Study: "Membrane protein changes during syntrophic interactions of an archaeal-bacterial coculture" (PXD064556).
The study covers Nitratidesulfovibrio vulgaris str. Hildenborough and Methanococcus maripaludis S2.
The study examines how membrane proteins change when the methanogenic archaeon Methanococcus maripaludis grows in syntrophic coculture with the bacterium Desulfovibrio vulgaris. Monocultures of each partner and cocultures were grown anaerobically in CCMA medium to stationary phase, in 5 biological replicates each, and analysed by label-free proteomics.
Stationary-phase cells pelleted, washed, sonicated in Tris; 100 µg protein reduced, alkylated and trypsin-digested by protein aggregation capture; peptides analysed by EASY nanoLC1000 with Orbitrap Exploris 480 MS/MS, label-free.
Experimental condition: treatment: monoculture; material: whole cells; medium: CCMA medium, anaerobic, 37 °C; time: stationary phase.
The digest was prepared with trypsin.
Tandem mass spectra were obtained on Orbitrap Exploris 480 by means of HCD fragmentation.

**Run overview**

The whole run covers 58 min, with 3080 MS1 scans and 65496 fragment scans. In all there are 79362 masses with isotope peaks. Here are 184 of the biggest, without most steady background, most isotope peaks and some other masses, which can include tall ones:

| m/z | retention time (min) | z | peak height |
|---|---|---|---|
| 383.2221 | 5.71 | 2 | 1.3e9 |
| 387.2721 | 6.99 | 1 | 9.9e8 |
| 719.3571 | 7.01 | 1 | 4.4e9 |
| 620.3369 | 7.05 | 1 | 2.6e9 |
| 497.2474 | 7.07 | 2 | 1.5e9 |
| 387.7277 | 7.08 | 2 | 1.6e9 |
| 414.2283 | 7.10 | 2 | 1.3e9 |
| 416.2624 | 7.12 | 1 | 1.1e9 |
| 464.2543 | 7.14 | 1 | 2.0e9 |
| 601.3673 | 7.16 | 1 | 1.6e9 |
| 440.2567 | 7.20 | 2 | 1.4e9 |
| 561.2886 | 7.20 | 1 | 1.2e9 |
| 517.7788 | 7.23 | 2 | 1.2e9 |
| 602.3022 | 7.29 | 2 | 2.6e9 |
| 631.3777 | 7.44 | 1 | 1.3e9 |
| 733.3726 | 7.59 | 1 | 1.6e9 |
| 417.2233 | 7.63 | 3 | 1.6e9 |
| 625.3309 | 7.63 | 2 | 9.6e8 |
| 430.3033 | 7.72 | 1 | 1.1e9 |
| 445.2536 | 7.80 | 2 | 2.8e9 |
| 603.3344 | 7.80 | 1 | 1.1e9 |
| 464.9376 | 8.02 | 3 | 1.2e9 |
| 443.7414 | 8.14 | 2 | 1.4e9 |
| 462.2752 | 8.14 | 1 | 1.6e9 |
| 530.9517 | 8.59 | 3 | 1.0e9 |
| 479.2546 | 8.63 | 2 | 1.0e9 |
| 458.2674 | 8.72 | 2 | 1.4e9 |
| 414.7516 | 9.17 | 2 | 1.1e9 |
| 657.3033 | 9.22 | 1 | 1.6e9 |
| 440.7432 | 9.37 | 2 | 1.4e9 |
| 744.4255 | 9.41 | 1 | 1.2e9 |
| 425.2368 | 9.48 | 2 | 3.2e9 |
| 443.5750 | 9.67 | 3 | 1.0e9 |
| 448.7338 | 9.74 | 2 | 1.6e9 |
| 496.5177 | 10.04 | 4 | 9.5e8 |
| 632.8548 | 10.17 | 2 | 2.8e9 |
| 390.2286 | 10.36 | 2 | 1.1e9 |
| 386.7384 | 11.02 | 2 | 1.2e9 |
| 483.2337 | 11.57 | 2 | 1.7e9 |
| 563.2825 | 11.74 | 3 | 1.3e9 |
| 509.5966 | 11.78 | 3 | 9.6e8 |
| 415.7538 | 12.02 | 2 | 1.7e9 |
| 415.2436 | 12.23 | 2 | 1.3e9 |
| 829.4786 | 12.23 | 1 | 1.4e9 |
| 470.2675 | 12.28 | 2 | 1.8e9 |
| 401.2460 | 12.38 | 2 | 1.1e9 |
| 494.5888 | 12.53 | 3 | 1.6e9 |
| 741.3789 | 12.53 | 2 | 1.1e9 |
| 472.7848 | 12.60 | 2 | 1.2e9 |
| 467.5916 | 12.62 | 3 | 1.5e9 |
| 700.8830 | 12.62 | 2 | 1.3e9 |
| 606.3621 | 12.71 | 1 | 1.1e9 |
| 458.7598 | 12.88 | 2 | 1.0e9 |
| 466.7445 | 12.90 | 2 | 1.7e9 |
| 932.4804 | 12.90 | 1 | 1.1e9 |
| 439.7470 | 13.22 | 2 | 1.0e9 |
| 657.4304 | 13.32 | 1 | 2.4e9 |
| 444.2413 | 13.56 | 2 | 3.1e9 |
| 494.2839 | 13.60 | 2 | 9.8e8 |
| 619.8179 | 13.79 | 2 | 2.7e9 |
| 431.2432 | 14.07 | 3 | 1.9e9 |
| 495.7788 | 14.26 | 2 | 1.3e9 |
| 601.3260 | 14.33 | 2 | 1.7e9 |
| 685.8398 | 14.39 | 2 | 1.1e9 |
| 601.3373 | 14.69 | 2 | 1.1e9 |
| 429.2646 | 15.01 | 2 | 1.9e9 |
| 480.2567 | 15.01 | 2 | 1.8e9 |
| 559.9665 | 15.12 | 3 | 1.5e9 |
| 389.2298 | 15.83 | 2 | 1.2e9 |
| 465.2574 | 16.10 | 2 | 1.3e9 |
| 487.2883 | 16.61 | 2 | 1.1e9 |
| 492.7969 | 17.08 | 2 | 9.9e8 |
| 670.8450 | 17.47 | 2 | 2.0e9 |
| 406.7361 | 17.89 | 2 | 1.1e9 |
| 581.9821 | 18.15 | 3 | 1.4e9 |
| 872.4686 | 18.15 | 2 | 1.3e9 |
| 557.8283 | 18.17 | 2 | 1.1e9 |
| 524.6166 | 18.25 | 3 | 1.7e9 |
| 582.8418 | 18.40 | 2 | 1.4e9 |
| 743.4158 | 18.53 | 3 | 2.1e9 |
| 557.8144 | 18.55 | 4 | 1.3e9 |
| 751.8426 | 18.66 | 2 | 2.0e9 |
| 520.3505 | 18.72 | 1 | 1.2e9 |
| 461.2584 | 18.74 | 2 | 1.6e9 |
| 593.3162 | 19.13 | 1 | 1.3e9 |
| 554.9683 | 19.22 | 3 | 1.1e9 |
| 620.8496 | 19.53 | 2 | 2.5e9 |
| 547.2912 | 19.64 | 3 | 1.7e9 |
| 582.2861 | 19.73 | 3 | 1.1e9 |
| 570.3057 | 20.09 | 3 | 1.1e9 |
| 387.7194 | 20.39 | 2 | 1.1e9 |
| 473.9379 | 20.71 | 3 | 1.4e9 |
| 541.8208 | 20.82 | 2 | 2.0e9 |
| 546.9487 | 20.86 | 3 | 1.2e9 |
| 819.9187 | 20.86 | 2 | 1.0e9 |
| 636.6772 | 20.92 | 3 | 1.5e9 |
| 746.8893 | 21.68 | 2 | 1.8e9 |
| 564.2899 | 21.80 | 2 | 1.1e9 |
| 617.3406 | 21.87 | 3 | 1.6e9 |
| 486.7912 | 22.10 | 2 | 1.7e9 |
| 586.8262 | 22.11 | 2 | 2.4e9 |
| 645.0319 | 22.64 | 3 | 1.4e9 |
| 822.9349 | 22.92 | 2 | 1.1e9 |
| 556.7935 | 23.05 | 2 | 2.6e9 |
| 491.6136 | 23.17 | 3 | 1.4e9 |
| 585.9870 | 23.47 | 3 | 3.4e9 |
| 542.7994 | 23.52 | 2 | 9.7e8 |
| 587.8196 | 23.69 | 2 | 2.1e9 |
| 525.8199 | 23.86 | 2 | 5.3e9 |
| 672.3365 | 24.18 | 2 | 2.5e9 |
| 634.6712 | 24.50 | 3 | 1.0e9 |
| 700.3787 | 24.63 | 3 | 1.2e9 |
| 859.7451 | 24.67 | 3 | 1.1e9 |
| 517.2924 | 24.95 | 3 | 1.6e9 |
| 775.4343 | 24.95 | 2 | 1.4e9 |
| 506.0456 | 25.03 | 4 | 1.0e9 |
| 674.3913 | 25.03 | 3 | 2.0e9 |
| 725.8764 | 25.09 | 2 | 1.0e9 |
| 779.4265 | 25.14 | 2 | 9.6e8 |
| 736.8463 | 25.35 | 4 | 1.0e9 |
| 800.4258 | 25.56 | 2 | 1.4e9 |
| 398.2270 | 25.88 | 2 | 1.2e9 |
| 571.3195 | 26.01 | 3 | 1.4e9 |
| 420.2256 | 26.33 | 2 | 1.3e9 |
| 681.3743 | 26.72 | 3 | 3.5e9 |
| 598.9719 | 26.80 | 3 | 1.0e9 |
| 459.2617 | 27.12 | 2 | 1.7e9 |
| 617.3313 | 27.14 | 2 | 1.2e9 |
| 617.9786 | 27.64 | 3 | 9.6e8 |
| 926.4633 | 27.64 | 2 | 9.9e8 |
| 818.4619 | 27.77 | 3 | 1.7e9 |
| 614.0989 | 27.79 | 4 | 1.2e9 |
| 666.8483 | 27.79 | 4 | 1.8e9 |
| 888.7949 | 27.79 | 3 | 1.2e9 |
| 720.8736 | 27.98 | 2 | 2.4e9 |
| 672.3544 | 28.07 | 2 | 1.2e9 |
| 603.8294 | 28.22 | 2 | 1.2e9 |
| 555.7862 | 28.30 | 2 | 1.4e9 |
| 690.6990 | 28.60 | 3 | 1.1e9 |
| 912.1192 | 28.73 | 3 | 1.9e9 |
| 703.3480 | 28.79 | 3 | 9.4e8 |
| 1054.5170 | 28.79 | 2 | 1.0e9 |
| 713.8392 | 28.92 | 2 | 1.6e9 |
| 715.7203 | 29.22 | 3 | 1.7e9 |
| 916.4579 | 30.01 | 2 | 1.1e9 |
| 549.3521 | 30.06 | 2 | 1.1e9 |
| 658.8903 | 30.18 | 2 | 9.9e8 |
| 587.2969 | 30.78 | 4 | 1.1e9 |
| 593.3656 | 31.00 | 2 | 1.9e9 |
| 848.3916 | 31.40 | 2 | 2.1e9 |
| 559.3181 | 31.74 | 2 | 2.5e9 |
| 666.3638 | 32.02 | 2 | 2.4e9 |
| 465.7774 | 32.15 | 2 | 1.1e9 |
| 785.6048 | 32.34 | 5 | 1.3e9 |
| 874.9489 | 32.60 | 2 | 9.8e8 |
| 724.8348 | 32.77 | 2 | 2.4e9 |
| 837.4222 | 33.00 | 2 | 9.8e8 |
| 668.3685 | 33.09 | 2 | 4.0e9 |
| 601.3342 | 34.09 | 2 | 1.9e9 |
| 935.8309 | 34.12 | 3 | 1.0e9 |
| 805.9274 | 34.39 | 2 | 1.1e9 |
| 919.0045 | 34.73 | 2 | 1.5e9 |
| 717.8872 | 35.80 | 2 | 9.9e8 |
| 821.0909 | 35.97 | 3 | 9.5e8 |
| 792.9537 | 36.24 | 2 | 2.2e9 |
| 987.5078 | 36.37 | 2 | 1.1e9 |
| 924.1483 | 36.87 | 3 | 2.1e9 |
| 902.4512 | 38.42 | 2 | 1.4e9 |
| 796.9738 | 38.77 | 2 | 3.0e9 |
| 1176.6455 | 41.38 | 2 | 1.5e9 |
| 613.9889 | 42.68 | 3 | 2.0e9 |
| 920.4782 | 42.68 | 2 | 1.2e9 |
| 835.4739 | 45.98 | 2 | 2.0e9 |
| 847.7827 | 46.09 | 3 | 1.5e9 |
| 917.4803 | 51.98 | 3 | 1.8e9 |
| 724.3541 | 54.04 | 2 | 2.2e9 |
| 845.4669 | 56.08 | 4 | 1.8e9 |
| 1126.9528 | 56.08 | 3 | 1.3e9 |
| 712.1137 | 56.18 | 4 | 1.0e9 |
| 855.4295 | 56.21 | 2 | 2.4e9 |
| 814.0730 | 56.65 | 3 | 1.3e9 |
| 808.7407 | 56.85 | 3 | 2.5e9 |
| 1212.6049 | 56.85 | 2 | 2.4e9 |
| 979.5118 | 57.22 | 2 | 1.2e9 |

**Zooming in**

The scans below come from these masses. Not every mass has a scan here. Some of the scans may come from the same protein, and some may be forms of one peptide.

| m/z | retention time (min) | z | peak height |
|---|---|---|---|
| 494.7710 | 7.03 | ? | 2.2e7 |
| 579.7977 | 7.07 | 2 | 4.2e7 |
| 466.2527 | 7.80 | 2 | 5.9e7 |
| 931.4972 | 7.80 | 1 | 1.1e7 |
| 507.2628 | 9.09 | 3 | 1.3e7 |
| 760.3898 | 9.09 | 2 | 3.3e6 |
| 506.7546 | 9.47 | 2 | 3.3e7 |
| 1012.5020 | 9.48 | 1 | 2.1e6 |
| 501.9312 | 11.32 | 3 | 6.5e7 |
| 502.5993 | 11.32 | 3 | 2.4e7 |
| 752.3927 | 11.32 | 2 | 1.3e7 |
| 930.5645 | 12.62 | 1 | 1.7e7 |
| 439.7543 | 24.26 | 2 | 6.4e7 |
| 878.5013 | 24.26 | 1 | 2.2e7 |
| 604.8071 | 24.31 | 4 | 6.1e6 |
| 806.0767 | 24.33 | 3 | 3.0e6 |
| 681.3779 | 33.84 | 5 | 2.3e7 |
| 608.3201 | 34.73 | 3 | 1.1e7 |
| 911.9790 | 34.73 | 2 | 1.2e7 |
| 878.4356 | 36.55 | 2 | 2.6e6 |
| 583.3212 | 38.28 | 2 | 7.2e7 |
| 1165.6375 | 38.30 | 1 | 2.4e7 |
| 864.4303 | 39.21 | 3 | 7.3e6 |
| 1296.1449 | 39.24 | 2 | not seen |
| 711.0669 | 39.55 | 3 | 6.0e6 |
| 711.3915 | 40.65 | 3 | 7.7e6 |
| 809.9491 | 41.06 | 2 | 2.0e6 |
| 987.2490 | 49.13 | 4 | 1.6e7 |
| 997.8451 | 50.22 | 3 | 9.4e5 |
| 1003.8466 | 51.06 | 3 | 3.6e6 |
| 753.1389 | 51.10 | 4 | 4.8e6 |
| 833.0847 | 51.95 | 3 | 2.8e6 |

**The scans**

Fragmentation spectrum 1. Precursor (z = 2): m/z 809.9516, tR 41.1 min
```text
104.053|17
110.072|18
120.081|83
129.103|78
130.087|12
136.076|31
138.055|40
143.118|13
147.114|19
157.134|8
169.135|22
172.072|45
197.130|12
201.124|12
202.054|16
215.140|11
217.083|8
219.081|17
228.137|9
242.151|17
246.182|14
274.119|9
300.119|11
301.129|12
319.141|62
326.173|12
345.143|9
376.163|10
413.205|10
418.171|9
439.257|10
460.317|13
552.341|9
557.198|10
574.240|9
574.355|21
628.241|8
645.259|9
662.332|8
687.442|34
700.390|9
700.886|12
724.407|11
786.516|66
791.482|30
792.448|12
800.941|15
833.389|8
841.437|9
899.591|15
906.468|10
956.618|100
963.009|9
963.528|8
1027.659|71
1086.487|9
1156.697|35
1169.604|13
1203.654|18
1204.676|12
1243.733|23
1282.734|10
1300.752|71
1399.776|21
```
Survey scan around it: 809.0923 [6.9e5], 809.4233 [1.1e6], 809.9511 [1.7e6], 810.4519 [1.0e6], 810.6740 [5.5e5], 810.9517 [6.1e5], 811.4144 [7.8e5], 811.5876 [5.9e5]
What each peak is:
147.11 y_1
246.18 y_2
460.32 y_4
574.36 y_5
687.44 y_6
786.52 y_7
899.59 y_8
956.62 y_9
1027.66 y_10
1156.70 y_11
1243.73 y_12
1300.75 y_13
724.41 y_14^2
172.07 b_2
319.14 b_3
376.16 b_4
833.39 b_9
129.10 y_1-H2O
130.09 y_1-NH3
1282.73 y_13-H2O
301.13 b_3-H2O
645.26 b_7-H2O
800.94 precursor-H2O^2
197.13 internal-TL-H2O
215.14 internal-TL
217.08 internal-SE
228.14 internal-LN
242.15 internal-AGI
345.14 internal-GSEA
120.08 Imm-F
Best hit: NGFGSEAGIVLNTLVK
Confidence: 0.99

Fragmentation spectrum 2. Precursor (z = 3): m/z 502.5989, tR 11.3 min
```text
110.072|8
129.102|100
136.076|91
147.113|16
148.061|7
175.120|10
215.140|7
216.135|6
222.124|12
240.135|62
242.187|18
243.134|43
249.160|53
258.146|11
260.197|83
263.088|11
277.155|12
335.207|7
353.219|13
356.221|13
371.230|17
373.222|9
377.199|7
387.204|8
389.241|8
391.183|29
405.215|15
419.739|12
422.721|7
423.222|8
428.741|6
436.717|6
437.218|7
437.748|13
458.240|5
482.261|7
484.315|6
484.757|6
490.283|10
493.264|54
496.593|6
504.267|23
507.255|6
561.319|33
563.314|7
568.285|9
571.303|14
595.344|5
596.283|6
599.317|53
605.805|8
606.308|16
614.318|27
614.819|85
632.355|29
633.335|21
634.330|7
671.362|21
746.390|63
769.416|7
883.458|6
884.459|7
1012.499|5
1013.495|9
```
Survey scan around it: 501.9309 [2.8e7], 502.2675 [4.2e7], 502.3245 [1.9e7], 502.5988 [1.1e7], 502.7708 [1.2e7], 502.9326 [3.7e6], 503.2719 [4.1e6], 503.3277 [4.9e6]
What each peak is:
175.12 y_1
377.20 y_3
490.28 y_4
561.32 y_5
632.36 y_6
769.42 y_7
883.46 y_8
1012.50 y_9
614.32 y_11^2
277.16 b_2
436.72 b_7^2
605.81 y_11-NH3^2
249.16 a_2
387.20 internal-AALM
110.07 Imm-H
136.08 Imm-Y
437.22 b_7^2 13C
606.31 y_11-NH3^2 13C
614.82 y_11^2 13C
884.46 y_8 13C
1013.50 y_9 13C
Best hit: YLSKENHAALMAR picked at isotope +2
Confidence: 0.99

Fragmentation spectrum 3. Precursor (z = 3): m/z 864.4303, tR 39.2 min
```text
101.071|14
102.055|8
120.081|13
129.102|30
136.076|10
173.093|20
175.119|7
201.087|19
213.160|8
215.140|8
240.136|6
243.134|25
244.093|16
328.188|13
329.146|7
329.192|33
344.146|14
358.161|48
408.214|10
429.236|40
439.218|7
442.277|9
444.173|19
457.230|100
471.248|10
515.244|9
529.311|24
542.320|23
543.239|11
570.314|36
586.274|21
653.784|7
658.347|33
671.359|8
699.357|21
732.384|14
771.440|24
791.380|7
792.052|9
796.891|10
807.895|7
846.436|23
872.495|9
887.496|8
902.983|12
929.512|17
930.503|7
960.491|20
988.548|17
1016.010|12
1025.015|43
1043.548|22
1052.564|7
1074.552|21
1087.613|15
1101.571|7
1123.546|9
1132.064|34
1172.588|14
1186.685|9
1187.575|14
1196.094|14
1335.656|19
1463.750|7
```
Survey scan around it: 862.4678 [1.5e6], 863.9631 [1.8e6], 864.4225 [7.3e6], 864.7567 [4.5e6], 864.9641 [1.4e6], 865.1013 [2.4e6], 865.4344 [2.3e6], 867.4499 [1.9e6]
What each peak is:
175.12 y_1
329.19 y_3
442.28 y_4
529.31 y_5
658.35 y_6
771.44 y_7
872.50 y_8
929.51 y_9
1043.55 y_10
1172.59 y_11
1335.66 y_12
1463.75 y_13
732.38 y_13^2
796.89 y_14^2
846.44 y_15^2
902.98 y_16^2
960.49 y_17^2
1025.02 y_18^2
1074.55 y_19^2
1132.06 y_20^2
1196.09 y_21^2
201.09 b_2
329.15 b_3
444.17 b_4
543.24 b_5
1016.01 y_18-H2O^2
1123.55 y_20-NH3^2
1187.58 y_21-NH3^2
173.09 a_2
515.24 a_5
213.16 internal-IV
215.14 internal-TL
243.13 internal-LE
244.09 internal-QD
328.19 internal-DIV
344.15 internal-DVE
358.16 internal-EDI
457.23 internal-VEDI
101.07 Imm-Q
102.06 Imm-E
136.08 Imm-Y
Best hit: AEQDVEDIVEKYENGTLESLPGR
Confidence: 0.90
Likely also present: GM[Oxidation]DKMLVDDLGDVVVTNDGVTILR, 3+, precursor 864.44. Ions: b_7 791.38, y_8 887.50, y_9 988.55, y_10 1087.61, y_11 1186.69

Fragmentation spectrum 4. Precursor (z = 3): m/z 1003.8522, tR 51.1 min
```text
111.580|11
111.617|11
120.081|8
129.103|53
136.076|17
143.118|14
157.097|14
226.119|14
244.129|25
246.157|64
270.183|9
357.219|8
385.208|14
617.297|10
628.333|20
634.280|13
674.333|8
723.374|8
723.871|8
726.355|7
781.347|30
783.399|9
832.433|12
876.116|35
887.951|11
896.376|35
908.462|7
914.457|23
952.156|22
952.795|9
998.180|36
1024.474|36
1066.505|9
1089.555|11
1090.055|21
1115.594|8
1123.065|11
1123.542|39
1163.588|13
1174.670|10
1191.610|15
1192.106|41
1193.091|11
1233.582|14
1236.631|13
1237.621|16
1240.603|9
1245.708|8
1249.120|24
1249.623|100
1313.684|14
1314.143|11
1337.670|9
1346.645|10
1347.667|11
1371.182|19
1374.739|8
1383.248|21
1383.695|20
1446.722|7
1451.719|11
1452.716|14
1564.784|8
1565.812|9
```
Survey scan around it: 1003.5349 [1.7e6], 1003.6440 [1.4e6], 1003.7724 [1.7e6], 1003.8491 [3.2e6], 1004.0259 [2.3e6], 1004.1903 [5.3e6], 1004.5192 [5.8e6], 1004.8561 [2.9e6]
What each peak is:
246.16 y_2
634.28 y_6
781.35 y_7
896.38 y_8
1024.47 y_9
1123.54 y_10
1236.63 y_11
1337.67 y_12
1451.72 y_13
726.36 y_13^2
1564.78 y_14
1089.56 y_21^2
1191.61 y_23^2
1249.12 y_24^2
157.10 b_2
270.18 b_3
385.21 b_4
628.33 b_6
832.43 b_8
1233.58 b_13
617.30 b_13^2
1346.65 b_14
723.37 b_15^2
1240.60 y_24-NH3^2
129.10 a_2
998.18 precursor-NH3^3
244.13 internal-DK
120.08 Imm-F
723.87 b_15^2 13C
1090.06 y_21^2 13C
1452.72 y_13 13C
Best hit: GVIDKN[Deamidated]GFGSEAGIVLNTLVKDFGSEDAR
Confidence: 0.90

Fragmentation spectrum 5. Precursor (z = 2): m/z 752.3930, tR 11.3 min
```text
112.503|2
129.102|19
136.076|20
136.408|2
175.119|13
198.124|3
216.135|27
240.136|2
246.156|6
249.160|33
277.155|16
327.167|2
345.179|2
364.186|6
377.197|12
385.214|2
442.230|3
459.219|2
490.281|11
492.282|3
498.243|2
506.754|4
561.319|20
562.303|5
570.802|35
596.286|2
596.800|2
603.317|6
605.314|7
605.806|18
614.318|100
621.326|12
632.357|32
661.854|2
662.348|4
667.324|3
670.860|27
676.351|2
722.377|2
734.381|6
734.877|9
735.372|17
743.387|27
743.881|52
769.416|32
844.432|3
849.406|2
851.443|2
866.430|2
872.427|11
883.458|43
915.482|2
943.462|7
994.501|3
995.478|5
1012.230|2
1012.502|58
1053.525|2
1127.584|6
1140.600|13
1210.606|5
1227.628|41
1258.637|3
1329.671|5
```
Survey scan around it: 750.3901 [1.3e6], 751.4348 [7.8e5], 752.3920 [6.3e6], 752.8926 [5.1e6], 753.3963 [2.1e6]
What each peak is:
175.12 y_1
246.16 y_2
377.20 y_3
490.28 y_4
561.32 y_5
632.36 y_6
769.42 y_7
385.21 y_7^2
883.46 y_8
442.23 y_8^2
1012.50 y_9
506.75 y_9^2
1140.60 y_10
570.80 y_10^2
1227.63 y_11
614.32 y_11^2
670.86 y_12^2
277.16 b_2
364.19 b_3
492.28 b_4
621.33 b_5
735.37 b_6
872.43 b_7
943.46 b_8
1127.58 b_10
1258.64 b_11
1329.67 b_12
866.43 y_8-NH3
995.48 y_9-NH3
498.24 y_9-NH3^2
1210.61 y_11-NH3
605.31 y_11-H2O^2
605.81 y_11-NH3^2
661.85 y_12-H2O^2
662.35 y_12-NH3^2
603.32 b_5-H2O
249.16 a_2
844.43 a_7
743.39 precursor-H2O^2
743.88 precursor-NH3^2
198.12 internal-SK-H2O
216.14 internal-SK
327.17 internal-SKE-H2O
345.18 internal-SKE
459.22 internal-SKEN
136.08 Imm-Y
Best hit: YLSKENHAALMAR
Confidence: 0.99

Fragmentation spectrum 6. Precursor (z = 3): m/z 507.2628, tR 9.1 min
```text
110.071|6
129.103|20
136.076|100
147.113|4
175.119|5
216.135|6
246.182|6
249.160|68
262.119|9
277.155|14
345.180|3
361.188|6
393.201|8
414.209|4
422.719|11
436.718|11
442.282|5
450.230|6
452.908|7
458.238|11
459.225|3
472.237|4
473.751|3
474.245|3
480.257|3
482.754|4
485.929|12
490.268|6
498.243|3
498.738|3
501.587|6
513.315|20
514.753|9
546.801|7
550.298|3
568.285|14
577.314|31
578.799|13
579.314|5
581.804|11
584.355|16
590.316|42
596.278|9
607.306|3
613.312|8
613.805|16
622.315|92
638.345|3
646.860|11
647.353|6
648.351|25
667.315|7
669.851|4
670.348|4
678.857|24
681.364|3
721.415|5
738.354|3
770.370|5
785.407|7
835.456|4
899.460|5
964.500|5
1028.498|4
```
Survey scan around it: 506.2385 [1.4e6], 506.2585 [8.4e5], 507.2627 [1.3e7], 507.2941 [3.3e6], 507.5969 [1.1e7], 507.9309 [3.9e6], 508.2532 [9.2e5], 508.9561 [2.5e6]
Relative to scan 5, this peptide measures about 16.00 Da heavier. Shared peaks include that scan's b_2 and y_1. Shifted by that mass, divided by the ion's charge: scan 5's y_5 to 577.31, y_6 to 648.35, y_7 to 785.41, y_8 to 899.46, y_8^2 to 450.23.
What each peak is:
175.12 y_1
577.31 y_5
648.35 y_6
785.41 y_7
899.46 y_8
450.23 y_8^2
1028.50 y_9
514.75 y_9^2
578.80 y_10^2
622.32 y_11^2
678.86 y_12^2
452.91 y_12^3
277.16 b_2
436.72 b_7^2
472.24 b_8^2
513.32 y_5-CH4SO
584.36 y_6-CH4SO
721.42 y_7-CH4SO
835.46 y_8-CH4SO
964.50 y_9-CH4SO
482.75 y_9-CH4SO^2
546.80 y_10-CH4SO^2
590.32 y_11-CH4SO^2
613.31 y_11-H2O^2
613.81 y_11-NH3^2
646.86 y_12-CH4SO^2
669.85 y_12-H2O^2
670.35 y_12-NH3^2
249.16 a_2
485.93 precursor-CH4SO^3
501.59 precursor-NH3^3
216.14 internal-SK
345.18 internal-SKE
110.07 Imm-H
136.08 Imm-Y
Best hit: YLSKENHAALM[Oxidation]AR
Confidence: 0.99

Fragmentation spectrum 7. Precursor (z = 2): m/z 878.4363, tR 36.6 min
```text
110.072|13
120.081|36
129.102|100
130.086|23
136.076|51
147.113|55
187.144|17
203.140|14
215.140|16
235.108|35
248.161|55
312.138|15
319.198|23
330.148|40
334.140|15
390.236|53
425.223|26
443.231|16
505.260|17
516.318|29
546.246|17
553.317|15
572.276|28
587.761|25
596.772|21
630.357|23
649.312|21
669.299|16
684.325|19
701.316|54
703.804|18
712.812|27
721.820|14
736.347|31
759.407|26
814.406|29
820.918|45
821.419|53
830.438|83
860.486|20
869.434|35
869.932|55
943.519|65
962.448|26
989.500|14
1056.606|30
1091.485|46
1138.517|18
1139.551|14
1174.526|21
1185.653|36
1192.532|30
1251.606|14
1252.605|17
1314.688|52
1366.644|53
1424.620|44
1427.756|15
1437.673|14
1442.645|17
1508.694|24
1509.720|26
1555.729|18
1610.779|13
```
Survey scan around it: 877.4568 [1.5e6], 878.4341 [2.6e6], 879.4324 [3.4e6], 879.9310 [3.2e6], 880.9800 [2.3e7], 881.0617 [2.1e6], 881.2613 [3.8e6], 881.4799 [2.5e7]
What each peak is:
147.11 y_1
248.16 y_2
319.20 y_3
390.24 y_4
505.26 y_5
553.32 y_10^2
820.92 y_15^2
1138.52 b_10
1251.61 b_11
1366.64 b_12
1437.67 b_13
1508.69 b_14
129.10 y_1-H2O
130.09 y_1-NH3
860.49 y_8-H2O
235.11 a_2
869.43 precursor-H2O^2
869.93 precursor-NH3^2
120.08 Imm-F
821.42 y_15^2 13C
1252.61 b_11 13C
Best hit: DFGSEDARLFLDAATK
Confidence: 0.99

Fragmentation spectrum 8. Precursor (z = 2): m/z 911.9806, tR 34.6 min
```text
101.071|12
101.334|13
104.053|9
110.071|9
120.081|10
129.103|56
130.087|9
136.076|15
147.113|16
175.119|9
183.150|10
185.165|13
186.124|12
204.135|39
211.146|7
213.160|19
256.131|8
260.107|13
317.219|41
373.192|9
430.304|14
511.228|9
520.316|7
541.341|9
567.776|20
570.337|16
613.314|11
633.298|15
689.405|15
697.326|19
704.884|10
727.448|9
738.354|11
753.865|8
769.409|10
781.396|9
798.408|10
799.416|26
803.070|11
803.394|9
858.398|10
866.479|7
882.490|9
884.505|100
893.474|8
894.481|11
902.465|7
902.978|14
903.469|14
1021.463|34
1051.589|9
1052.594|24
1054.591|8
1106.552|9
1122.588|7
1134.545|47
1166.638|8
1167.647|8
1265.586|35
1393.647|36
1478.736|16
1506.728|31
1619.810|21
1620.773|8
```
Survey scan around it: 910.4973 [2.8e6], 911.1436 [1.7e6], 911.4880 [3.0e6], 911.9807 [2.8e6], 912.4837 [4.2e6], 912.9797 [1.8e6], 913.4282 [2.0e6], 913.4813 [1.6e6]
What each peak is:
147.11 y_1
204.14 y_2
317.22 y_3
430.30 y_4
689.41 y_6
704.88 y_12^2
769.41 y_13^2
858.40 b_8
1021.46 b_9
1134.55 b_10
567.78 b_10^2
1265.59 b_11
633.30 b_11^2
1393.65 b_12
697.33 b_12^2
1506.73 b_13
753.87 b_13^2
1619.81 b_14
130.09 y_1-NH3
186.12 y_2-H2O
541.34 y_5-NH3
129.10 a_2
1106.55 a_10
1478.74 a_13
903.47 precursor-NH3^2
260.11 internal-MQ
373.19 internal-IMQ
101.07 Imm-Q
104.05 Imm-M
136.08 Imm-Y
Best hit: GVEESREAYIMQILGK
Confidence: 0.99

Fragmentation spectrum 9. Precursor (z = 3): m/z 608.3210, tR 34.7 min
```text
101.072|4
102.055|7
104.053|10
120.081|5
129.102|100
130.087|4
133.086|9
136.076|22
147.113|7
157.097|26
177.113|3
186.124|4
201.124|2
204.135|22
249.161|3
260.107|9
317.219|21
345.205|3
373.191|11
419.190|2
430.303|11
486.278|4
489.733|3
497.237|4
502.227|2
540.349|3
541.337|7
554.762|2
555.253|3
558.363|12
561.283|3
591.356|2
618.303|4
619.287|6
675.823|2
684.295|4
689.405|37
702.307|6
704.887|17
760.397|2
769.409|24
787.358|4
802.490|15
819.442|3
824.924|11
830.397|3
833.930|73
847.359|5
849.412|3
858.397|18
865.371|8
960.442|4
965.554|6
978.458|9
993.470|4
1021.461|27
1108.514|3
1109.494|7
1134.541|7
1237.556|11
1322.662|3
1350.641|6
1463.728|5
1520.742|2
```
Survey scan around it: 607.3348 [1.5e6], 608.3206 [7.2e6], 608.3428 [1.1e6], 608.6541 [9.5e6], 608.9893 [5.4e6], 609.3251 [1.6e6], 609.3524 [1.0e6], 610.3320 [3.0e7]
The same neutral mass as scan 8, at another charge and at about the same time. The peaks in common include scan 8's b_10, y_1, y_2, y_3, y_4, y_6, y_12^2 and y_13^2.
What each peak is:
147.11 y_1
204.14 y_2
317.22 y_3
430.30 y_4
558.36 y_5
689.41 y_6
345.21 y_6^2
802.49 y_7
965.55 y_8
704.89 y_12^2
769.41 y_13^2
833.93 y_14^2
157.10 b_2
787.36 b_7
858.40 b_8
1021.46 b_9
1134.54 b_10
130.09 y_1-NH3
186.12 y_2-H2O
541.34 y_5-NH3
760.40 y_13-H2O^2
824.92 y_14-H2O^2
502.23 b_9-H2O^2
129.10 a_2
830.40 a_8
993.47 a_9
260.11 internal-MQ
373.19 internal-IMQ
486.28 internal-IMQI
101.07 Imm-Q
102.06 Imm-E
104.05 Imm-M
136.08 Imm-Y
Best hit: GVEESREAYIMQILGK
Confidence: 0.99

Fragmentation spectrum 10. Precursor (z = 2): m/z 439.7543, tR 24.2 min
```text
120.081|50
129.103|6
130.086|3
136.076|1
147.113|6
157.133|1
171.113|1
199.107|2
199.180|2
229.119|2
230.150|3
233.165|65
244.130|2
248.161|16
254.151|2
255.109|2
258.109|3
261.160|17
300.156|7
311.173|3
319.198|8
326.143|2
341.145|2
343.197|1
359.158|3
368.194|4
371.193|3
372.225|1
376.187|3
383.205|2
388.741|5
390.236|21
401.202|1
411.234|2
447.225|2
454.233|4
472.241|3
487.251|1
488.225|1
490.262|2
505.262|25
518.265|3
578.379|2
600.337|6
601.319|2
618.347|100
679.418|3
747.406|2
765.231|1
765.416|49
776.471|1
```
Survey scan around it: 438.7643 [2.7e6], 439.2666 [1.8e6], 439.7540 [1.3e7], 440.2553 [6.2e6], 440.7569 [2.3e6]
Relative to scan 7, this peptide measures about 877.36 Da lighter. The peaks in common include scan 7's y_1, y_2, y_3, y_4 and y_5. Moved by the same mass: that scan's b_10 to 261.16 (b_2 here).
What each peak is:
147.11 y_1
248.16 y_2
319.20 y_3
390.24 y_4
505.26 y_5
618.35 y_6
765.42 y_7
261.16 b_2
129.10 y_1-H2O
130.09 y_1-NH3
230.15 y_2-H2O
372.23 y_4-H2O
487.25 y_5-H2O
244.13 y_5-H2O^2
600.34 y_6-H2O
601.32 y_6-NH3
747.41 y_7-H2O
233.17 a_2
229.12 internal-LD
258.11 internal-DAA
300.16 internal-LDA
359.16 internal-DAAT
371.19 internal-LDAA
376.19 internal-FLD
447.23 internal-FLDA
120.08 Imm-F
Best hit: LFLDAATK
Confidence: 0.99

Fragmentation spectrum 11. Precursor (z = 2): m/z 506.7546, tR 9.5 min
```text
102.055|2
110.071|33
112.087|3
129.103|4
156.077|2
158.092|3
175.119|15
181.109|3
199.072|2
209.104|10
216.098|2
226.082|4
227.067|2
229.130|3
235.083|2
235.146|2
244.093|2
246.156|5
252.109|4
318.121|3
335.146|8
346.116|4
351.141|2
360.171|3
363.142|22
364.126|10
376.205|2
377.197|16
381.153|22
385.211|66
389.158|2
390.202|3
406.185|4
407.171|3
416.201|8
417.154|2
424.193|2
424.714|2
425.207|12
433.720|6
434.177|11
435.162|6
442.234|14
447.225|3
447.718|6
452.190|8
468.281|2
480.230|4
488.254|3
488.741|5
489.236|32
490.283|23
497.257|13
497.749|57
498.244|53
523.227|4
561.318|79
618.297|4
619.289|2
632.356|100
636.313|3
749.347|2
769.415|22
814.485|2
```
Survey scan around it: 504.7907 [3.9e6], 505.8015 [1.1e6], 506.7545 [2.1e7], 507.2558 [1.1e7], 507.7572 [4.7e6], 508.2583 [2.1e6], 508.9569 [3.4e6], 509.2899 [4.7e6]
Compared with scan 5, the neutral mass is about 491.28 Da lighter. The peaks in common include scan 5's y_2, y_3, y_4, y_5, y_6, y_7, y_7^2 and y_8^2. Moved by the same mass: that scan's b_6 to 244.09 (b_2 here), b_7 to 381.15 (b_3 here), b_8 to 452.19 (b_4 here), b_10 to 636.31 (b_6 here).
What each peak is:
175.12 y_1
246.16 y_2
377.20 y_3
490.28 y_4
561.32 y_5
632.36 y_6
769.42 y_7
385.21 y_7^2
442.23 y_8^2
244.09 b_2
381.15 b_3
452.19 b_4
523.23 b_5
636.31 b_6
158.09 y_1-NH3
229.13 y_2-NH3
360.17 y_3-NH3
433.72 y_8-NH3^2
226.08 b_2-H2O
227.07 b_2-NH3
363.14 b_3-H2O
364.13 b_3-NH3
434.18 b_4-H2O
435.16 b_4-NH3
618.30 b_6-H2O
619.29 b_6-NH3
749.35 b_7-H2O
102.06 a_1
216.10 a_2
424.19 a_4
497.75 precursor-H2O^2
498.24 precursor-NH3^2
181.11 internal-HA-CO
209.10 internal-HA
252.11 internal-NH
110.07 Imm-H
112.09 Imm-R-NH3
Best hit: ENHAALMAR
Confidence: 0.99

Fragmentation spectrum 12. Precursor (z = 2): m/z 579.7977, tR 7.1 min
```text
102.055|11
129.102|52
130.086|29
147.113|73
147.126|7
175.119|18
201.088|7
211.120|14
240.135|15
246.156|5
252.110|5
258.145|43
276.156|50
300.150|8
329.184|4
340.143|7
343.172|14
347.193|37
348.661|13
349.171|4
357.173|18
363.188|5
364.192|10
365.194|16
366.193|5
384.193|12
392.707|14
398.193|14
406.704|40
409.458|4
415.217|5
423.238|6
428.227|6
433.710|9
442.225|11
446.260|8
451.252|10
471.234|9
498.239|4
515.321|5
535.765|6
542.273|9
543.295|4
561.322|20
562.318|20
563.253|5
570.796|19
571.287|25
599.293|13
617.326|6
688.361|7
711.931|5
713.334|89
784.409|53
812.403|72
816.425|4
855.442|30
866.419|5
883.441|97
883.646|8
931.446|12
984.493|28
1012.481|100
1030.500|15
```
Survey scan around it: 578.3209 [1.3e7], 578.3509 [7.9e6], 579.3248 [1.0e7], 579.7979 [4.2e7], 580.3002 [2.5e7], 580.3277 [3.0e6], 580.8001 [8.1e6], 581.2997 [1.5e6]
What each peak is:
147.11 y_1
276.16 y_2
347.19 y_3
446.26 y_4
617.33 y_6
688.36 y_7
816.43 y_8
931.45 y_9
343.17 b_3
471.23 b_4
542.27 b_5
599.29 b_6
300.15 b_6^2
713.33 b_7
357.17 b_7^2
812.40 b_8
406.70 b_8^2
883.44 b_9
442.23 b_9^2
1012.48 b_10
129.10 y_1-H2O
130.09 y_1-NH3
258.15 y_2-H2O
329.18 y_3-H2O
535.77 y_10-NH3^2
211.12 b_2-NH3
348.66 b_7-NH3^2
398.19 b_8-NH3^2
866.42 b_9-NH3
433.71 b_9-NH3^2
498.24 b_10-NH3^2
784.41 a_8
855.44 a_9
984.49 a_10
570.80 precursor-H2O^2
571.29 precursor-NH3^2
201.09 internal-AE
102.06 Imm-E
Best hit: ARDQAGNVAEK
Confidence: 0.99

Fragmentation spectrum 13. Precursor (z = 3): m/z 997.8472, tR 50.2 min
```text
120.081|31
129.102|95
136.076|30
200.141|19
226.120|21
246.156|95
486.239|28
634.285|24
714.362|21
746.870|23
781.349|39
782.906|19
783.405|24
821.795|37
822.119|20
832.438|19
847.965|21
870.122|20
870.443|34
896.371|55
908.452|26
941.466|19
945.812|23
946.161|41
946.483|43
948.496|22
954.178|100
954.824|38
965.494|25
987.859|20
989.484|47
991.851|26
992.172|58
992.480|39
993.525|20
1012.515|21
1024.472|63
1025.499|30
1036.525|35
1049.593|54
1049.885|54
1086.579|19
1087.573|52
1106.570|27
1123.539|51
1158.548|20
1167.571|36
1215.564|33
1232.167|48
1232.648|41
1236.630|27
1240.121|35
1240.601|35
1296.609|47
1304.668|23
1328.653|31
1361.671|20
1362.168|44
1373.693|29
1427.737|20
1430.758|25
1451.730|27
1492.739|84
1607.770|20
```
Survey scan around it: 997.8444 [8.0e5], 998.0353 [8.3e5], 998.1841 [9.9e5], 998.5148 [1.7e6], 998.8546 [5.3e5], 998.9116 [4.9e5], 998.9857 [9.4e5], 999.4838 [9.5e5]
Against scan 4, this peptide measures about 18.01 Da lighter. The peaks in common include that scan's y_2, y_6, y_7, y_8, y_9, y_10, y_11 and y_13. Shifted by that mass, divided by the ion's charge: scan 4's b_13 to 1215.56, b_14 to 1328.65, b_15^2 to 714.36, y_24^2 to 1240.12.
What each peak is:
246.16 y_2
634.29 y_6
781.35 y_7
896.37 y_8
1024.47 y_9
1123.54 y_10
1236.63 y_11
1451.73 y_13
782.91 y_14^2
832.44 y_15^2
1240.12 y_24^2
1361.67 y_26^2
945.81 y_27^3
1158.55 b_12
1215.56 b_13
1328.65 b_14
1427.74 b_15
714.36 b_15^2
1373.69 b_27^2
129.10 a_2
991.85 precursor-H2O^3
992.17 precursor-NH3^3
120.08 Imm-F
783.41 y_14^2 13C
1362.17 y_26^2 13C
Best hit: GVIDKN[Ammonia-loss]GFGSEAGIVLNTLVKDFGSEDAR
Confidence: 0.65
Runners-up: anything else, 0.35

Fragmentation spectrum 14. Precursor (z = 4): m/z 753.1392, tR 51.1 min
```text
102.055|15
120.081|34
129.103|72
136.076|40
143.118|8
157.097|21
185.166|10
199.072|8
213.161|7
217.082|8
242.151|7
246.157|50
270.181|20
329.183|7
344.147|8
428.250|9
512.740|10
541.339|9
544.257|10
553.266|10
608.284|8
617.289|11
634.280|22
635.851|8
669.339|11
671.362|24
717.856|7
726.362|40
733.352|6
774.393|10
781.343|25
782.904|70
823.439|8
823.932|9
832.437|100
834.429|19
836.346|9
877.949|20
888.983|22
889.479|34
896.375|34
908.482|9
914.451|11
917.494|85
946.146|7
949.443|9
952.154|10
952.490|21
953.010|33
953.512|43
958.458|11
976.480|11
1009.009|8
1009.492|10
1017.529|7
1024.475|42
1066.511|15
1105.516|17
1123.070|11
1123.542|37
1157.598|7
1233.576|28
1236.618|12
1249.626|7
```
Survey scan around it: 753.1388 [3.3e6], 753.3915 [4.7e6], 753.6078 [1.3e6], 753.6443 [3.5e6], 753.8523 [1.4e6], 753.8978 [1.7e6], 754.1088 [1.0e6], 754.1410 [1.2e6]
The same neutral mass as scan 4, at another charge and at about the same time. Recurring here: that scan's y_2, y_6, y_7, y_8, y_9, y_10, y_11 and y_13^2.
What each peak is:
246.16 y_2
634.28 y_6
781.34 y_7
896.38 y_8
1024.48 y_9
512.74 y_9^2
1123.54 y_10
1236.62 y_11
669.34 y_12^2
726.36 y_13^2
782.90 y_14^2
888.98 y_16^2
917.49 y_17^2
953.01 y_18^2
1017.53 y_19^2
157.10 b_2
270.18 b_3
976.48 b_10
1105.52 b_11
553.27 b_11^2
1233.58 b_13
617.29 b_13^2
717.86 y_13-NH3^2
774.39 y_14-NH3^2
823.44 y_15-H2O^2
823.93 y_15-NH3^2
908.48 y_17-H2O^2
1009.01 y_19-NH3^2
958.46 b_10-H2O
544.26 b_11-H2O^2
608.28 b_13-H2O^2
129.10 a_2
185.17 internal-VI-CO
199.07 internal-SE-H2O
213.16 internal-VI
217.08 internal-SE
242.15 internal-AGI
329.18 internal-LNT
428.25 internal-VLNT
102.06 Imm-E
120.08 Imm-F
889.48 y_16^2 13C
953.51 y_18^2 13C
Best hit: GVIDKN[Deamidated]GFGSEAGIVLNTLVKDFGSEDAR
Confidence: 0.70
Runners-up: anything else, 0.30

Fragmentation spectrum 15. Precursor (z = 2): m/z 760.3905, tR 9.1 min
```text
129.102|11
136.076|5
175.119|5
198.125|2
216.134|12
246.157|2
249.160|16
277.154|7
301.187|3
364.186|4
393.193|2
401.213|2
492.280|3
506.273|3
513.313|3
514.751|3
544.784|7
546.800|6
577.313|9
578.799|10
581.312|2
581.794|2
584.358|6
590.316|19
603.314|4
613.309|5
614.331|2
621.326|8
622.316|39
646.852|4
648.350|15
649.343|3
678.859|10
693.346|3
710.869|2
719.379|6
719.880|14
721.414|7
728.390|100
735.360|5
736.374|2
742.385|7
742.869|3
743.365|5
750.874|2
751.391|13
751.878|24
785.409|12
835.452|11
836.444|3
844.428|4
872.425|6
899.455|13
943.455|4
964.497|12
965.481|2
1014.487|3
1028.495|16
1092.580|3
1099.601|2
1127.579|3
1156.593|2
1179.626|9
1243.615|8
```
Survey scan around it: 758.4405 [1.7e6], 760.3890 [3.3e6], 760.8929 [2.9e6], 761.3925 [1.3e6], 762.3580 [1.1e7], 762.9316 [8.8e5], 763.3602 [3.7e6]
Same neutral mass as scan 6, at another charge and at about the same time. The peaks in common include scan 6's y_6, y_7, y_8, y_9, y_9^2, y_10^2, y_11^2 and y_12^2.
What each peak is:
175.12 y_1
246.16 y_2
393.19 y_3
506.27 y_4
577.31 y_5
648.35 y_6
785.41 y_7
899.46 y_8
1028.50 y_9
514.75 y_9^2
1156.59 y_10
578.80 y_10^2
1243.62 y_11
622.32 y_11^2
678.86 y_12^2
277.15 b_2
364.19 b_3
492.28 b_4
621.33 b_5
735.36 b_6
872.43 b_7
943.46 b_8
1014.49 b_9
1127.58 b_10
513.31 y_5-CH4SO
721.41 y_7-CH4SO
835.45 y_8-CH4SO
964.50 y_9-CH4SO
546.80 y_10-CH4SO^2
1179.63 y_11-CH4SO
590.32 y_11-CH4SO^2
613.31 y_11-H2O^2
603.31 b_5-H2O
249.16 a_2
844.43 a_7
728.39 precursor-CH4SO^2
751.39 precursor-H2O^2
751.88 precursor-NH3^2
198.13 internal-SK-H2O
216.13 internal-SK
136.08 Imm-Y
Best hit: YLSKENHAALM[Oxidation]AR
Confidence: 0.99

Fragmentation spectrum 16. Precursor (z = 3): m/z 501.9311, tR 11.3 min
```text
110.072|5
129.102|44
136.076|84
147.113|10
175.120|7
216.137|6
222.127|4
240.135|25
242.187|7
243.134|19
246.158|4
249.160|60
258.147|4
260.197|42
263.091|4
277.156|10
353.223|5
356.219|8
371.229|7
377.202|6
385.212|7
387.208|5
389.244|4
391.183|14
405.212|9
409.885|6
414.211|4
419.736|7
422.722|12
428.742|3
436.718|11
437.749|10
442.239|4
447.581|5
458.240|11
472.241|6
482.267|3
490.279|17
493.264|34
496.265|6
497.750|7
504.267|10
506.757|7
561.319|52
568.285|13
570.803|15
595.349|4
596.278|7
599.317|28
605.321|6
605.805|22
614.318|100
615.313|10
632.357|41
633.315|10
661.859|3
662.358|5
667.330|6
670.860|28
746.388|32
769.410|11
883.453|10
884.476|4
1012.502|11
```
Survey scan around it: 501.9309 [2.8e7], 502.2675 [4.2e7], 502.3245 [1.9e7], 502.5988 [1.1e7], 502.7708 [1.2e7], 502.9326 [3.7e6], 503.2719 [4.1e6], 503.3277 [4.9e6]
The same neutral mass as scan 5, at another charge and at about the same time. The peaks in common include that scan's y_7^2, y_8, y_8^2, y_9, y_9^2, y_10^2, y_11^2 and y_12^2.
What each peak is:
175.12 y_1
246.16 y_2
377.20 y_3
490.28 y_4
561.32 y_5
632.36 y_6
769.41 y_7
385.21 y_7^2
883.45 y_8
442.24 y_8^2
1012.50 y_9
506.76 y_9^2
570.80 y_10^2
614.32 y_11^2
409.89 y_11^3
670.86 y_12^2
277.16 b_2
436.72 b_7^2
472.24 b_8^2
497.75 y_9-H2O^2
605.32 y_11-H2O^2
605.81 y_11-NH3^2
661.86 y_12-H2O^2
662.36 y_12-NH3^2
249.16 a_2
216.14 internal-SK
240.14 internal-KE-H2O
258.15 internal-KE
387.21 internal-AALM
110.07 Imm-H
136.08 Imm-Y
Best hit: YLSKENHAALMAR
Confidence: 0.99

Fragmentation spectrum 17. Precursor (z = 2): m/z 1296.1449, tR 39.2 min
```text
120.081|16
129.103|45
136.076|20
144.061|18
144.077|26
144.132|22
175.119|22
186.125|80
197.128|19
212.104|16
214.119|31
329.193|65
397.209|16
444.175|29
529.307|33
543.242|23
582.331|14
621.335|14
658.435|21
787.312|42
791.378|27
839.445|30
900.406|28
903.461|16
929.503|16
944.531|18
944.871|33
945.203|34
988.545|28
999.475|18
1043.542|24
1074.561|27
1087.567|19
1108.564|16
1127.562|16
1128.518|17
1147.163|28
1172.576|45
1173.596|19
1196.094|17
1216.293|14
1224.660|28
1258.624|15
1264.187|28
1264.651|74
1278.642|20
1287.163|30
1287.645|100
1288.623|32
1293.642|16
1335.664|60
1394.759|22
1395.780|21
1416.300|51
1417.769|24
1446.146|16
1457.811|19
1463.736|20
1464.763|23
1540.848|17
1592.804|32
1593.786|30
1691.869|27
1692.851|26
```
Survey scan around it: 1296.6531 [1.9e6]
Same neutral mass as scan 3, in a different charge state and at about the same time. Shared peaks include that scan's y_5, y_9, y_10, y_11, y_12, y_13, y_19^2 and y_21^2.
What each peak is:
175.12 y_1
329.19 y_3
529.31 y_5
929.50 y_9
1043.54 y_10
1172.58 y_11
1335.66 y_12
1463.74 y_13
1592.80 y_14
1691.87 y_15
1074.56 y_19^2
1196.09 y_21^2
444.18 b_4
543.24 b_5
787.31 b_7
900.41 b_8
999.48 b_9
1128.52 b_10
136.08 Imm-Y
Best hit: AEQDVEDIVEKYENGTLESLPGR
Confidence: 0.90

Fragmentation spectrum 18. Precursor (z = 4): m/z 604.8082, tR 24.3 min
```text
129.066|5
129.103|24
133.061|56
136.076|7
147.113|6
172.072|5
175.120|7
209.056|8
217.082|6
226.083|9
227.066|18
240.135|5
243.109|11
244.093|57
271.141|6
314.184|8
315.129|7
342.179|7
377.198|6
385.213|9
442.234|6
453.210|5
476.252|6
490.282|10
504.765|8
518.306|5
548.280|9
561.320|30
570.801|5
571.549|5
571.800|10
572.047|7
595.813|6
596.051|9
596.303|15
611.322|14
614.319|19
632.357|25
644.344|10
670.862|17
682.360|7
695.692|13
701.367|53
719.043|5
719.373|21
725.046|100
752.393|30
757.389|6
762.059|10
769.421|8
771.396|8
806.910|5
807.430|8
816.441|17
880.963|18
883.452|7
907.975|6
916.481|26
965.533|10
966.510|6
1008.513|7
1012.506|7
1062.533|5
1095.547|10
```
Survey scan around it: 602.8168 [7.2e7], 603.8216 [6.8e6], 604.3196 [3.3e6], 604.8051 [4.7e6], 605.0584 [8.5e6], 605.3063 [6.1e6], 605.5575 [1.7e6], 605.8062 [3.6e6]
Relative to scan 16, this peptide measures about 912.43 Da heavier. Shared peaks include scan 16's y_7, y_7^2, y_8, y_8^2, y_9, y_10^2, y_11^2 and y_12^2.
What each peak is:
175.12 y_1
377.20 y_3
490.28 y_4
561.32 y_5
632.36 y_6
769.42 y_7
385.21 y_7^2
883.45 y_8
442.23 y_8^2
1012.51 y_9
570.80 y_10^2
614.32 y_11^2
670.86 y_12^2
752.39 y_13^2
816.44 y_14^2
880.96 y_15^2
916.48 y_16^2
611.32 y_16^3
644.34 y_17^3
682.36 y_18^3
701.37 y_19^3
725.05 y_20^3
244.09 b_2
315.13 b_3
807.43 y_14-H2O^2
907.98 y_16-NH3^2
226.08 b_2-H2O
227.07 b_2-NH3
129.07 internal-AG
172.07 internal-GN
243.11 internal-AGN
271.14 internal-GNV
342.18 internal-AGNV
136.08 Imm-Y
Best hit: DQAGNVAEKYLSKENHAALMAR
Confidence: 0.99

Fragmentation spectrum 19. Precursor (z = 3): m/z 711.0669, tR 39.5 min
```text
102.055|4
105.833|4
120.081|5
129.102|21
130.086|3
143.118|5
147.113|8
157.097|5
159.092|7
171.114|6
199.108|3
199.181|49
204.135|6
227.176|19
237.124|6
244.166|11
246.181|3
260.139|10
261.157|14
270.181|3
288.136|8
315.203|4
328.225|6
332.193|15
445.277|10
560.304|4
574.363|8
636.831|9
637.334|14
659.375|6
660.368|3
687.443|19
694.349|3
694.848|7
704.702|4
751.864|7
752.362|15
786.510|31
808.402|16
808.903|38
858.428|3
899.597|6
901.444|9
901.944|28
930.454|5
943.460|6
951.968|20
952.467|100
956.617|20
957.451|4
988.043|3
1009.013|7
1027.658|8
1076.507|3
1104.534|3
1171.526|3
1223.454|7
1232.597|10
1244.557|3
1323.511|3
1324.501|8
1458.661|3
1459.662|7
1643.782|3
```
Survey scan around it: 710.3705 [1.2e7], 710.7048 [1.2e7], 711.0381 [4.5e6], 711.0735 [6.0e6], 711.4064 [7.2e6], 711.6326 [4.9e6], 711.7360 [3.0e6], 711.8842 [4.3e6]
Against scan 1, the neutral mass is about 512.29 Da heavier. The peaks in common include that scan's y_1, y_2, y_5, y_6, y_7, y_8, y_9 and y_10.
What each peak is:
147.11 y_1
246.18 y_2
574.36 y_5
687.44 y_6
786.51 y_7
899.60 y_8
956.62 y_9
1027.66 y_10
988.04 y_19^2
157.10 b_2
270.18 b_3
1104.53 b_11
1232.60 b_13
130.09 y_1-NH3
129.10 a_2
102.06 Imm-E
120.08 Imm-F
Best hit: GVIDKNGFGSEAGIVLNTLVK
Confidence: 0.99
Likely also present: LITWLDDLRNDDVDIAGGK, 3+, precursor 710.37. Ions: y_2 204.14, b_2 227.18, y_3 261.16, b_3 328.23, y_4 332.19, y_5 445.28, y_6 560.30, y_7 659.38

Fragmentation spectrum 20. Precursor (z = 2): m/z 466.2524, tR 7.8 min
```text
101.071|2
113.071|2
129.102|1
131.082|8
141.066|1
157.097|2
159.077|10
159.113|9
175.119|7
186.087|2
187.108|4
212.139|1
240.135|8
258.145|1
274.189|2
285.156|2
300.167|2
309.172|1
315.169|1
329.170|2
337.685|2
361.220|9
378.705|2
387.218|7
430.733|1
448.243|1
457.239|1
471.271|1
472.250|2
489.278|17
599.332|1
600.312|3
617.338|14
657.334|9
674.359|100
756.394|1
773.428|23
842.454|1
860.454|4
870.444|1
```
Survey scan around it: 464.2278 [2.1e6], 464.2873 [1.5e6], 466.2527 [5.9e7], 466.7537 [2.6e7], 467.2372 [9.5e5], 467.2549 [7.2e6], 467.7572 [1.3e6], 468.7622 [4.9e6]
What each peak is:
175.12 y_1
274.19 y_2
361.22 y_3
489.28 y_4
617.34 y_5
309.17 y_5^2
674.36 y_6
337.69 y_6^2
773.43 y_7
387.22 y_7^2
860.45 y_8
430.73 y_8^2
159.08 b_2
258.15 b_3
315.17 b_4
471.27 y_4-H2O
472.25 y_4-NH3
599.33 y_5-H2O
600.31 y_5-NH3
300.17 y_5-H2O^2
657.33 y_6-NH3
329.17 y_6-NH3^2
756.39 y_7-NH3
378.71 y_7-NH3^2
842.45 y_8-H2O
141.07 b_2-H2O
240.14 b_3-H2O
131.08 a_2
129.10 internal-VG-CO
157.10 internal-VG
159.11 internal-SV-CO
186.09 internal-GQ
187.11 internal-SV
285.16 internal-VGQ
101.07 Imm-Q
Best hit: ASVGQQSVR
Confidence: 0.99

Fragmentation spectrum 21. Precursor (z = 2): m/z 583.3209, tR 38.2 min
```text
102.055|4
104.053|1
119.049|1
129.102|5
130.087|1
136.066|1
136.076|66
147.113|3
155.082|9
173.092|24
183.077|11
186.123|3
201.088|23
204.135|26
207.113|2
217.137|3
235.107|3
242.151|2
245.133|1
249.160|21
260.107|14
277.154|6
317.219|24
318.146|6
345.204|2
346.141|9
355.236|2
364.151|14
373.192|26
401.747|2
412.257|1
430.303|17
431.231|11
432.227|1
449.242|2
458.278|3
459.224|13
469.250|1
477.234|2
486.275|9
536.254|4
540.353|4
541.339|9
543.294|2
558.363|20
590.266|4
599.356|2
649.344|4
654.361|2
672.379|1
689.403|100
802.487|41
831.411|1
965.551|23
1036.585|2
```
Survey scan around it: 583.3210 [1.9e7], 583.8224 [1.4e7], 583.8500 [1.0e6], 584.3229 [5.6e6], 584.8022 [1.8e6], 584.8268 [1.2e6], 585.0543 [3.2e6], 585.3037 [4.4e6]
Compared with scan 9, this peptide measures about 657.31 Da lighter. Recurring here: scan 9's y_2, y_3, y_4, y_5, y_6, y_6^2, y_7 and y_8. Moved by the same mass: scan 9's b_8 to 201.09 (b_2 here), b_9 to 364.15 (b_3 here), b_10 to 477.23 (b_4 here).
What each peak is:
147.11 y_1
204.14 y_2
317.22 y_3
430.30 y_4
558.36 y_5
689.40 y_6
345.20 y_6^2
802.49 y_7
401.75 y_7^2
965.55 y_8
1036.59 y_9
201.09 b_2
364.15 b_3
477.23 b_4
129.10 y_1-H2O
130.09 y_1-NH3
186.12 y_2-H2O
541.34 y_5-NH3
672.38 y_6-NH3
183.08 b_2-H2O
346.14 b_3-H2O
459.22 b_4-H2O
590.27 b_5-H2O
831.41 b_7-H2O
102.06 a_1
173.09 a_2
449.24 a_4
207.11 internal-AY-CO
217.14 internal-IM-CO
235.11 internal-AY
242.15 internal-QI
245.13 internal-IM
249.16 internal-YI-CO
260.11 internal-MQ
277.15 internal-YI
355.24 internal-QIL
373.19 internal-IMQ
412.26 internal-QILG
486.28 internal-IMQI
536.25 internal-YIMQ
104.05 Imm-M
136.08 Imm-Y
Best hit: EAYIMQILGK
Confidence: 0.99

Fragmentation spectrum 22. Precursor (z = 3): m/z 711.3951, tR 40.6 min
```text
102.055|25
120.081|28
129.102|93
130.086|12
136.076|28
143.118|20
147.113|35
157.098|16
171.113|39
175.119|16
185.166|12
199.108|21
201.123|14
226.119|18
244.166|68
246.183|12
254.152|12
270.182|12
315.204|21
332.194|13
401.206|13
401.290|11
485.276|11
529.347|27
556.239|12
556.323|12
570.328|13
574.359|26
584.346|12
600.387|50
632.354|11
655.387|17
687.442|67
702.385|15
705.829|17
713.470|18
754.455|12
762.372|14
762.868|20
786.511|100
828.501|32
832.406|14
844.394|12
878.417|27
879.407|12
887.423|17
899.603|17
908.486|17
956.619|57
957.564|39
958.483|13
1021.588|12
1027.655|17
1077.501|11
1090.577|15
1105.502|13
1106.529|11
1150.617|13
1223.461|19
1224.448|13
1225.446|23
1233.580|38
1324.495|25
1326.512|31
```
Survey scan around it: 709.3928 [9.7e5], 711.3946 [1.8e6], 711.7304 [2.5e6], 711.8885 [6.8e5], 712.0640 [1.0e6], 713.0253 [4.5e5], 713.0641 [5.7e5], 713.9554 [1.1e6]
Relative to scan 19, the neutral mass is about 0.98 Da heavier. Shared peaks include that scan's y_1, y_2, y_5, y_6, y_7, y_8, y_9 and y_10. Shifted by that mass: that scan's b_13 to 1233.58.
What each peak is:
147.11 y_1
246.18 y_2
574.36 y_5
687.44 y_6
786.51 y_7
899.60 y_8
956.62 y_9
1027.66 y_10
157.10 b_2
270.18 b_3
1233.58 b_13
130.09 y_1-NH3
129.10 a_2
102.06 Imm-E
120.08 Imm-F
Best hit: GVIDKN[Deamidated]GFGSEAGIVLNTLVK
Confidence: 0.90

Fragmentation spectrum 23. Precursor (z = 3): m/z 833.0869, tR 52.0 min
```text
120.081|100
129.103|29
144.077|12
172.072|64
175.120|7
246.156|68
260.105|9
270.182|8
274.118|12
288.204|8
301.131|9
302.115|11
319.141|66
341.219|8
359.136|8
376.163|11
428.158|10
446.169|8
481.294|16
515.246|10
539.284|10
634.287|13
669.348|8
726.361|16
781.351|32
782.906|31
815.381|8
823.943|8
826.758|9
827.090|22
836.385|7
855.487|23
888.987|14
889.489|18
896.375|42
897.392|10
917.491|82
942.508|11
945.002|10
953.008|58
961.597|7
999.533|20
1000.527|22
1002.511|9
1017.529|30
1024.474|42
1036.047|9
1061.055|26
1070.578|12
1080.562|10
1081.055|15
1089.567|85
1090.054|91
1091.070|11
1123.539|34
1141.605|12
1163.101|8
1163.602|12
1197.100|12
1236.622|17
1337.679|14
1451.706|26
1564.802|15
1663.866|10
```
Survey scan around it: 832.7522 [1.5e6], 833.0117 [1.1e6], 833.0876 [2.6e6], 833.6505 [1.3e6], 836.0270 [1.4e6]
What each peak is:
175.12 y_1
246.16 y_2
634.29 y_6
781.35 y_7
896.38 y_8
1024.47 y_9
1123.54 y_10
1236.62 y_11
1337.68 y_12
669.35 y_12^2
1451.71 y_13
726.36 y_13^2
1564.80 y_14
782.91 y_14^2
1663.87 y_15
888.99 y_16^2
917.49 y_17^2
953.01 y_18^2
1017.53 y_19^2
1061.06 y_20^2
1089.57 y_21^2
1163.10 y_22^2
172.07 b_2
319.14 b_3
376.16 b_4
1080.56 y_21-H2O^2
1081.06 y_21-NH3^2
301.13 b_3-H2O
302.12 b_3-NH3
359.14 b_4-NH3
446.17 b_5-NH3
815.38 b_9-H2O
144.08 a_2
826.76 precursor-H2O^3
827.09 precursor-NH3^3
270.18 internal-GIV
341.22 internal-AGIV
120.08 Imm-F
889.49 y_16^2 13C
1163.60 y_22^2 13C
Best hit: NGFGSEAGIVLNTLVKDFGSEDAR picked at isotope +1
Confidence: 0.99

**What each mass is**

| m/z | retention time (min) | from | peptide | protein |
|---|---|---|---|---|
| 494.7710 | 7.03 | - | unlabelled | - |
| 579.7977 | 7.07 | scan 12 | ARDQAGNVAEK | rpoA1 |
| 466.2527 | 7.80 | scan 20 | ASVGQQSVR | rpoA1 |
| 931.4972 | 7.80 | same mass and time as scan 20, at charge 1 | ASVGQQSVR | rpoA1 |
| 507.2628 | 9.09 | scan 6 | YLSKENHAALM[Oxidation]AR | rpoA1 |
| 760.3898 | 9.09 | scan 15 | YLSKENHAALM[Oxidation]AR | rpoA1 |
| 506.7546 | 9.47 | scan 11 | ENHAALMAR | rpoA1 |
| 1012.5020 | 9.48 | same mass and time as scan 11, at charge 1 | ENHAALMAR | rpoA1 |
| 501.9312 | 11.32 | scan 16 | YLSKENHAALMAR | rpoA1 |
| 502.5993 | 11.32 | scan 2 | YLSKENHAALMAR picked at isotope +2 | rpoA1 |
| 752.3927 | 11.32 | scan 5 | YLSKENHAALMAR | rpoA1 |
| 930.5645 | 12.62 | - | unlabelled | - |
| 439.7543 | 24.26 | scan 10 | LFLDAATK | rpoA1 |
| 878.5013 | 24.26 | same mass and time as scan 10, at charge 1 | LFLDAATK | rpoA1 |
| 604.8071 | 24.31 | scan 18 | DQAGNVAEKYLSKENHAALMAR | rpoA1 |
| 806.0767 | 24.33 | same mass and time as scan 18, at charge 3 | DQAGNVAEKYLSKENHAALMAR | rpoA1 |
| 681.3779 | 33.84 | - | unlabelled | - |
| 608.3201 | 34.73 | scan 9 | GVEESREAYIMQILGK | rpoA1 |
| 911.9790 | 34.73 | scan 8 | GVEESREAYIMQILGK | rpoA1 |
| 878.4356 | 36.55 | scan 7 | DFGSEDARLFLDAATK | rpoA1 |
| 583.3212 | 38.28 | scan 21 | EAYIMQILGK | rpoA1 |
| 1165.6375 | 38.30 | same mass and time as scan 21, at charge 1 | EAYIMQILGK | rpoA1 |
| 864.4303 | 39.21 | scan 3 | AEQDVEDIVEKYENGTLESLPGR | rpoA1 |
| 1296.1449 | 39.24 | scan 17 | AEQDVEDIVEKYENGTLESLPGR | rpoA1 |
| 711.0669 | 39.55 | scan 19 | GVIDKNGFGSEAGIVLNTLVK | rpoA1 |
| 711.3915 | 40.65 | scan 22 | GVIDKN[Deamidated]GFGSEAGIVLNTLVK | rpoA1 |
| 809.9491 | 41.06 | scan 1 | NGFGSEAGIVLNTLVK | rpoA1 |
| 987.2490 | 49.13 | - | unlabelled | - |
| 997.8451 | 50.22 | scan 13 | GVIDKN[Ammonia-loss]GFGSEAGIVLNTLVKDFGSEDAR (uncertain) | rpoA1, if the peptide is right |
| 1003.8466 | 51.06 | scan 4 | GVIDKN[Deamidated]GFGSEAGIVLNTLVKDFGSEDAR | rpoA1 |
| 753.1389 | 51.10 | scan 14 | GVIDKN[Deamidated]GFGSEAGIVLNTLVKDFGSEDAR (uncertain) | rpoA1, if the peptide is right |
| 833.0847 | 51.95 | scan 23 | NGFGSEAGIVLNTLVKDFGSEDAR picked at isotope +1 | rpoA1 |

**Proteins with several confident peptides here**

- Scans 1, 2, 3, 4, 5, 6, 7, 8, 9, 10, 11, 12, 15, 16, 17, 18, 19, 20, 21, 22 and 23: 14 peptides of DNA-directed RNA polymerase subunit Rpo1N (rpoA1, Q6LXI8). These scans cover residues 605-641, 676-738 and 753-761 of its 889 residues. Scans 13 and 14 may belong here too.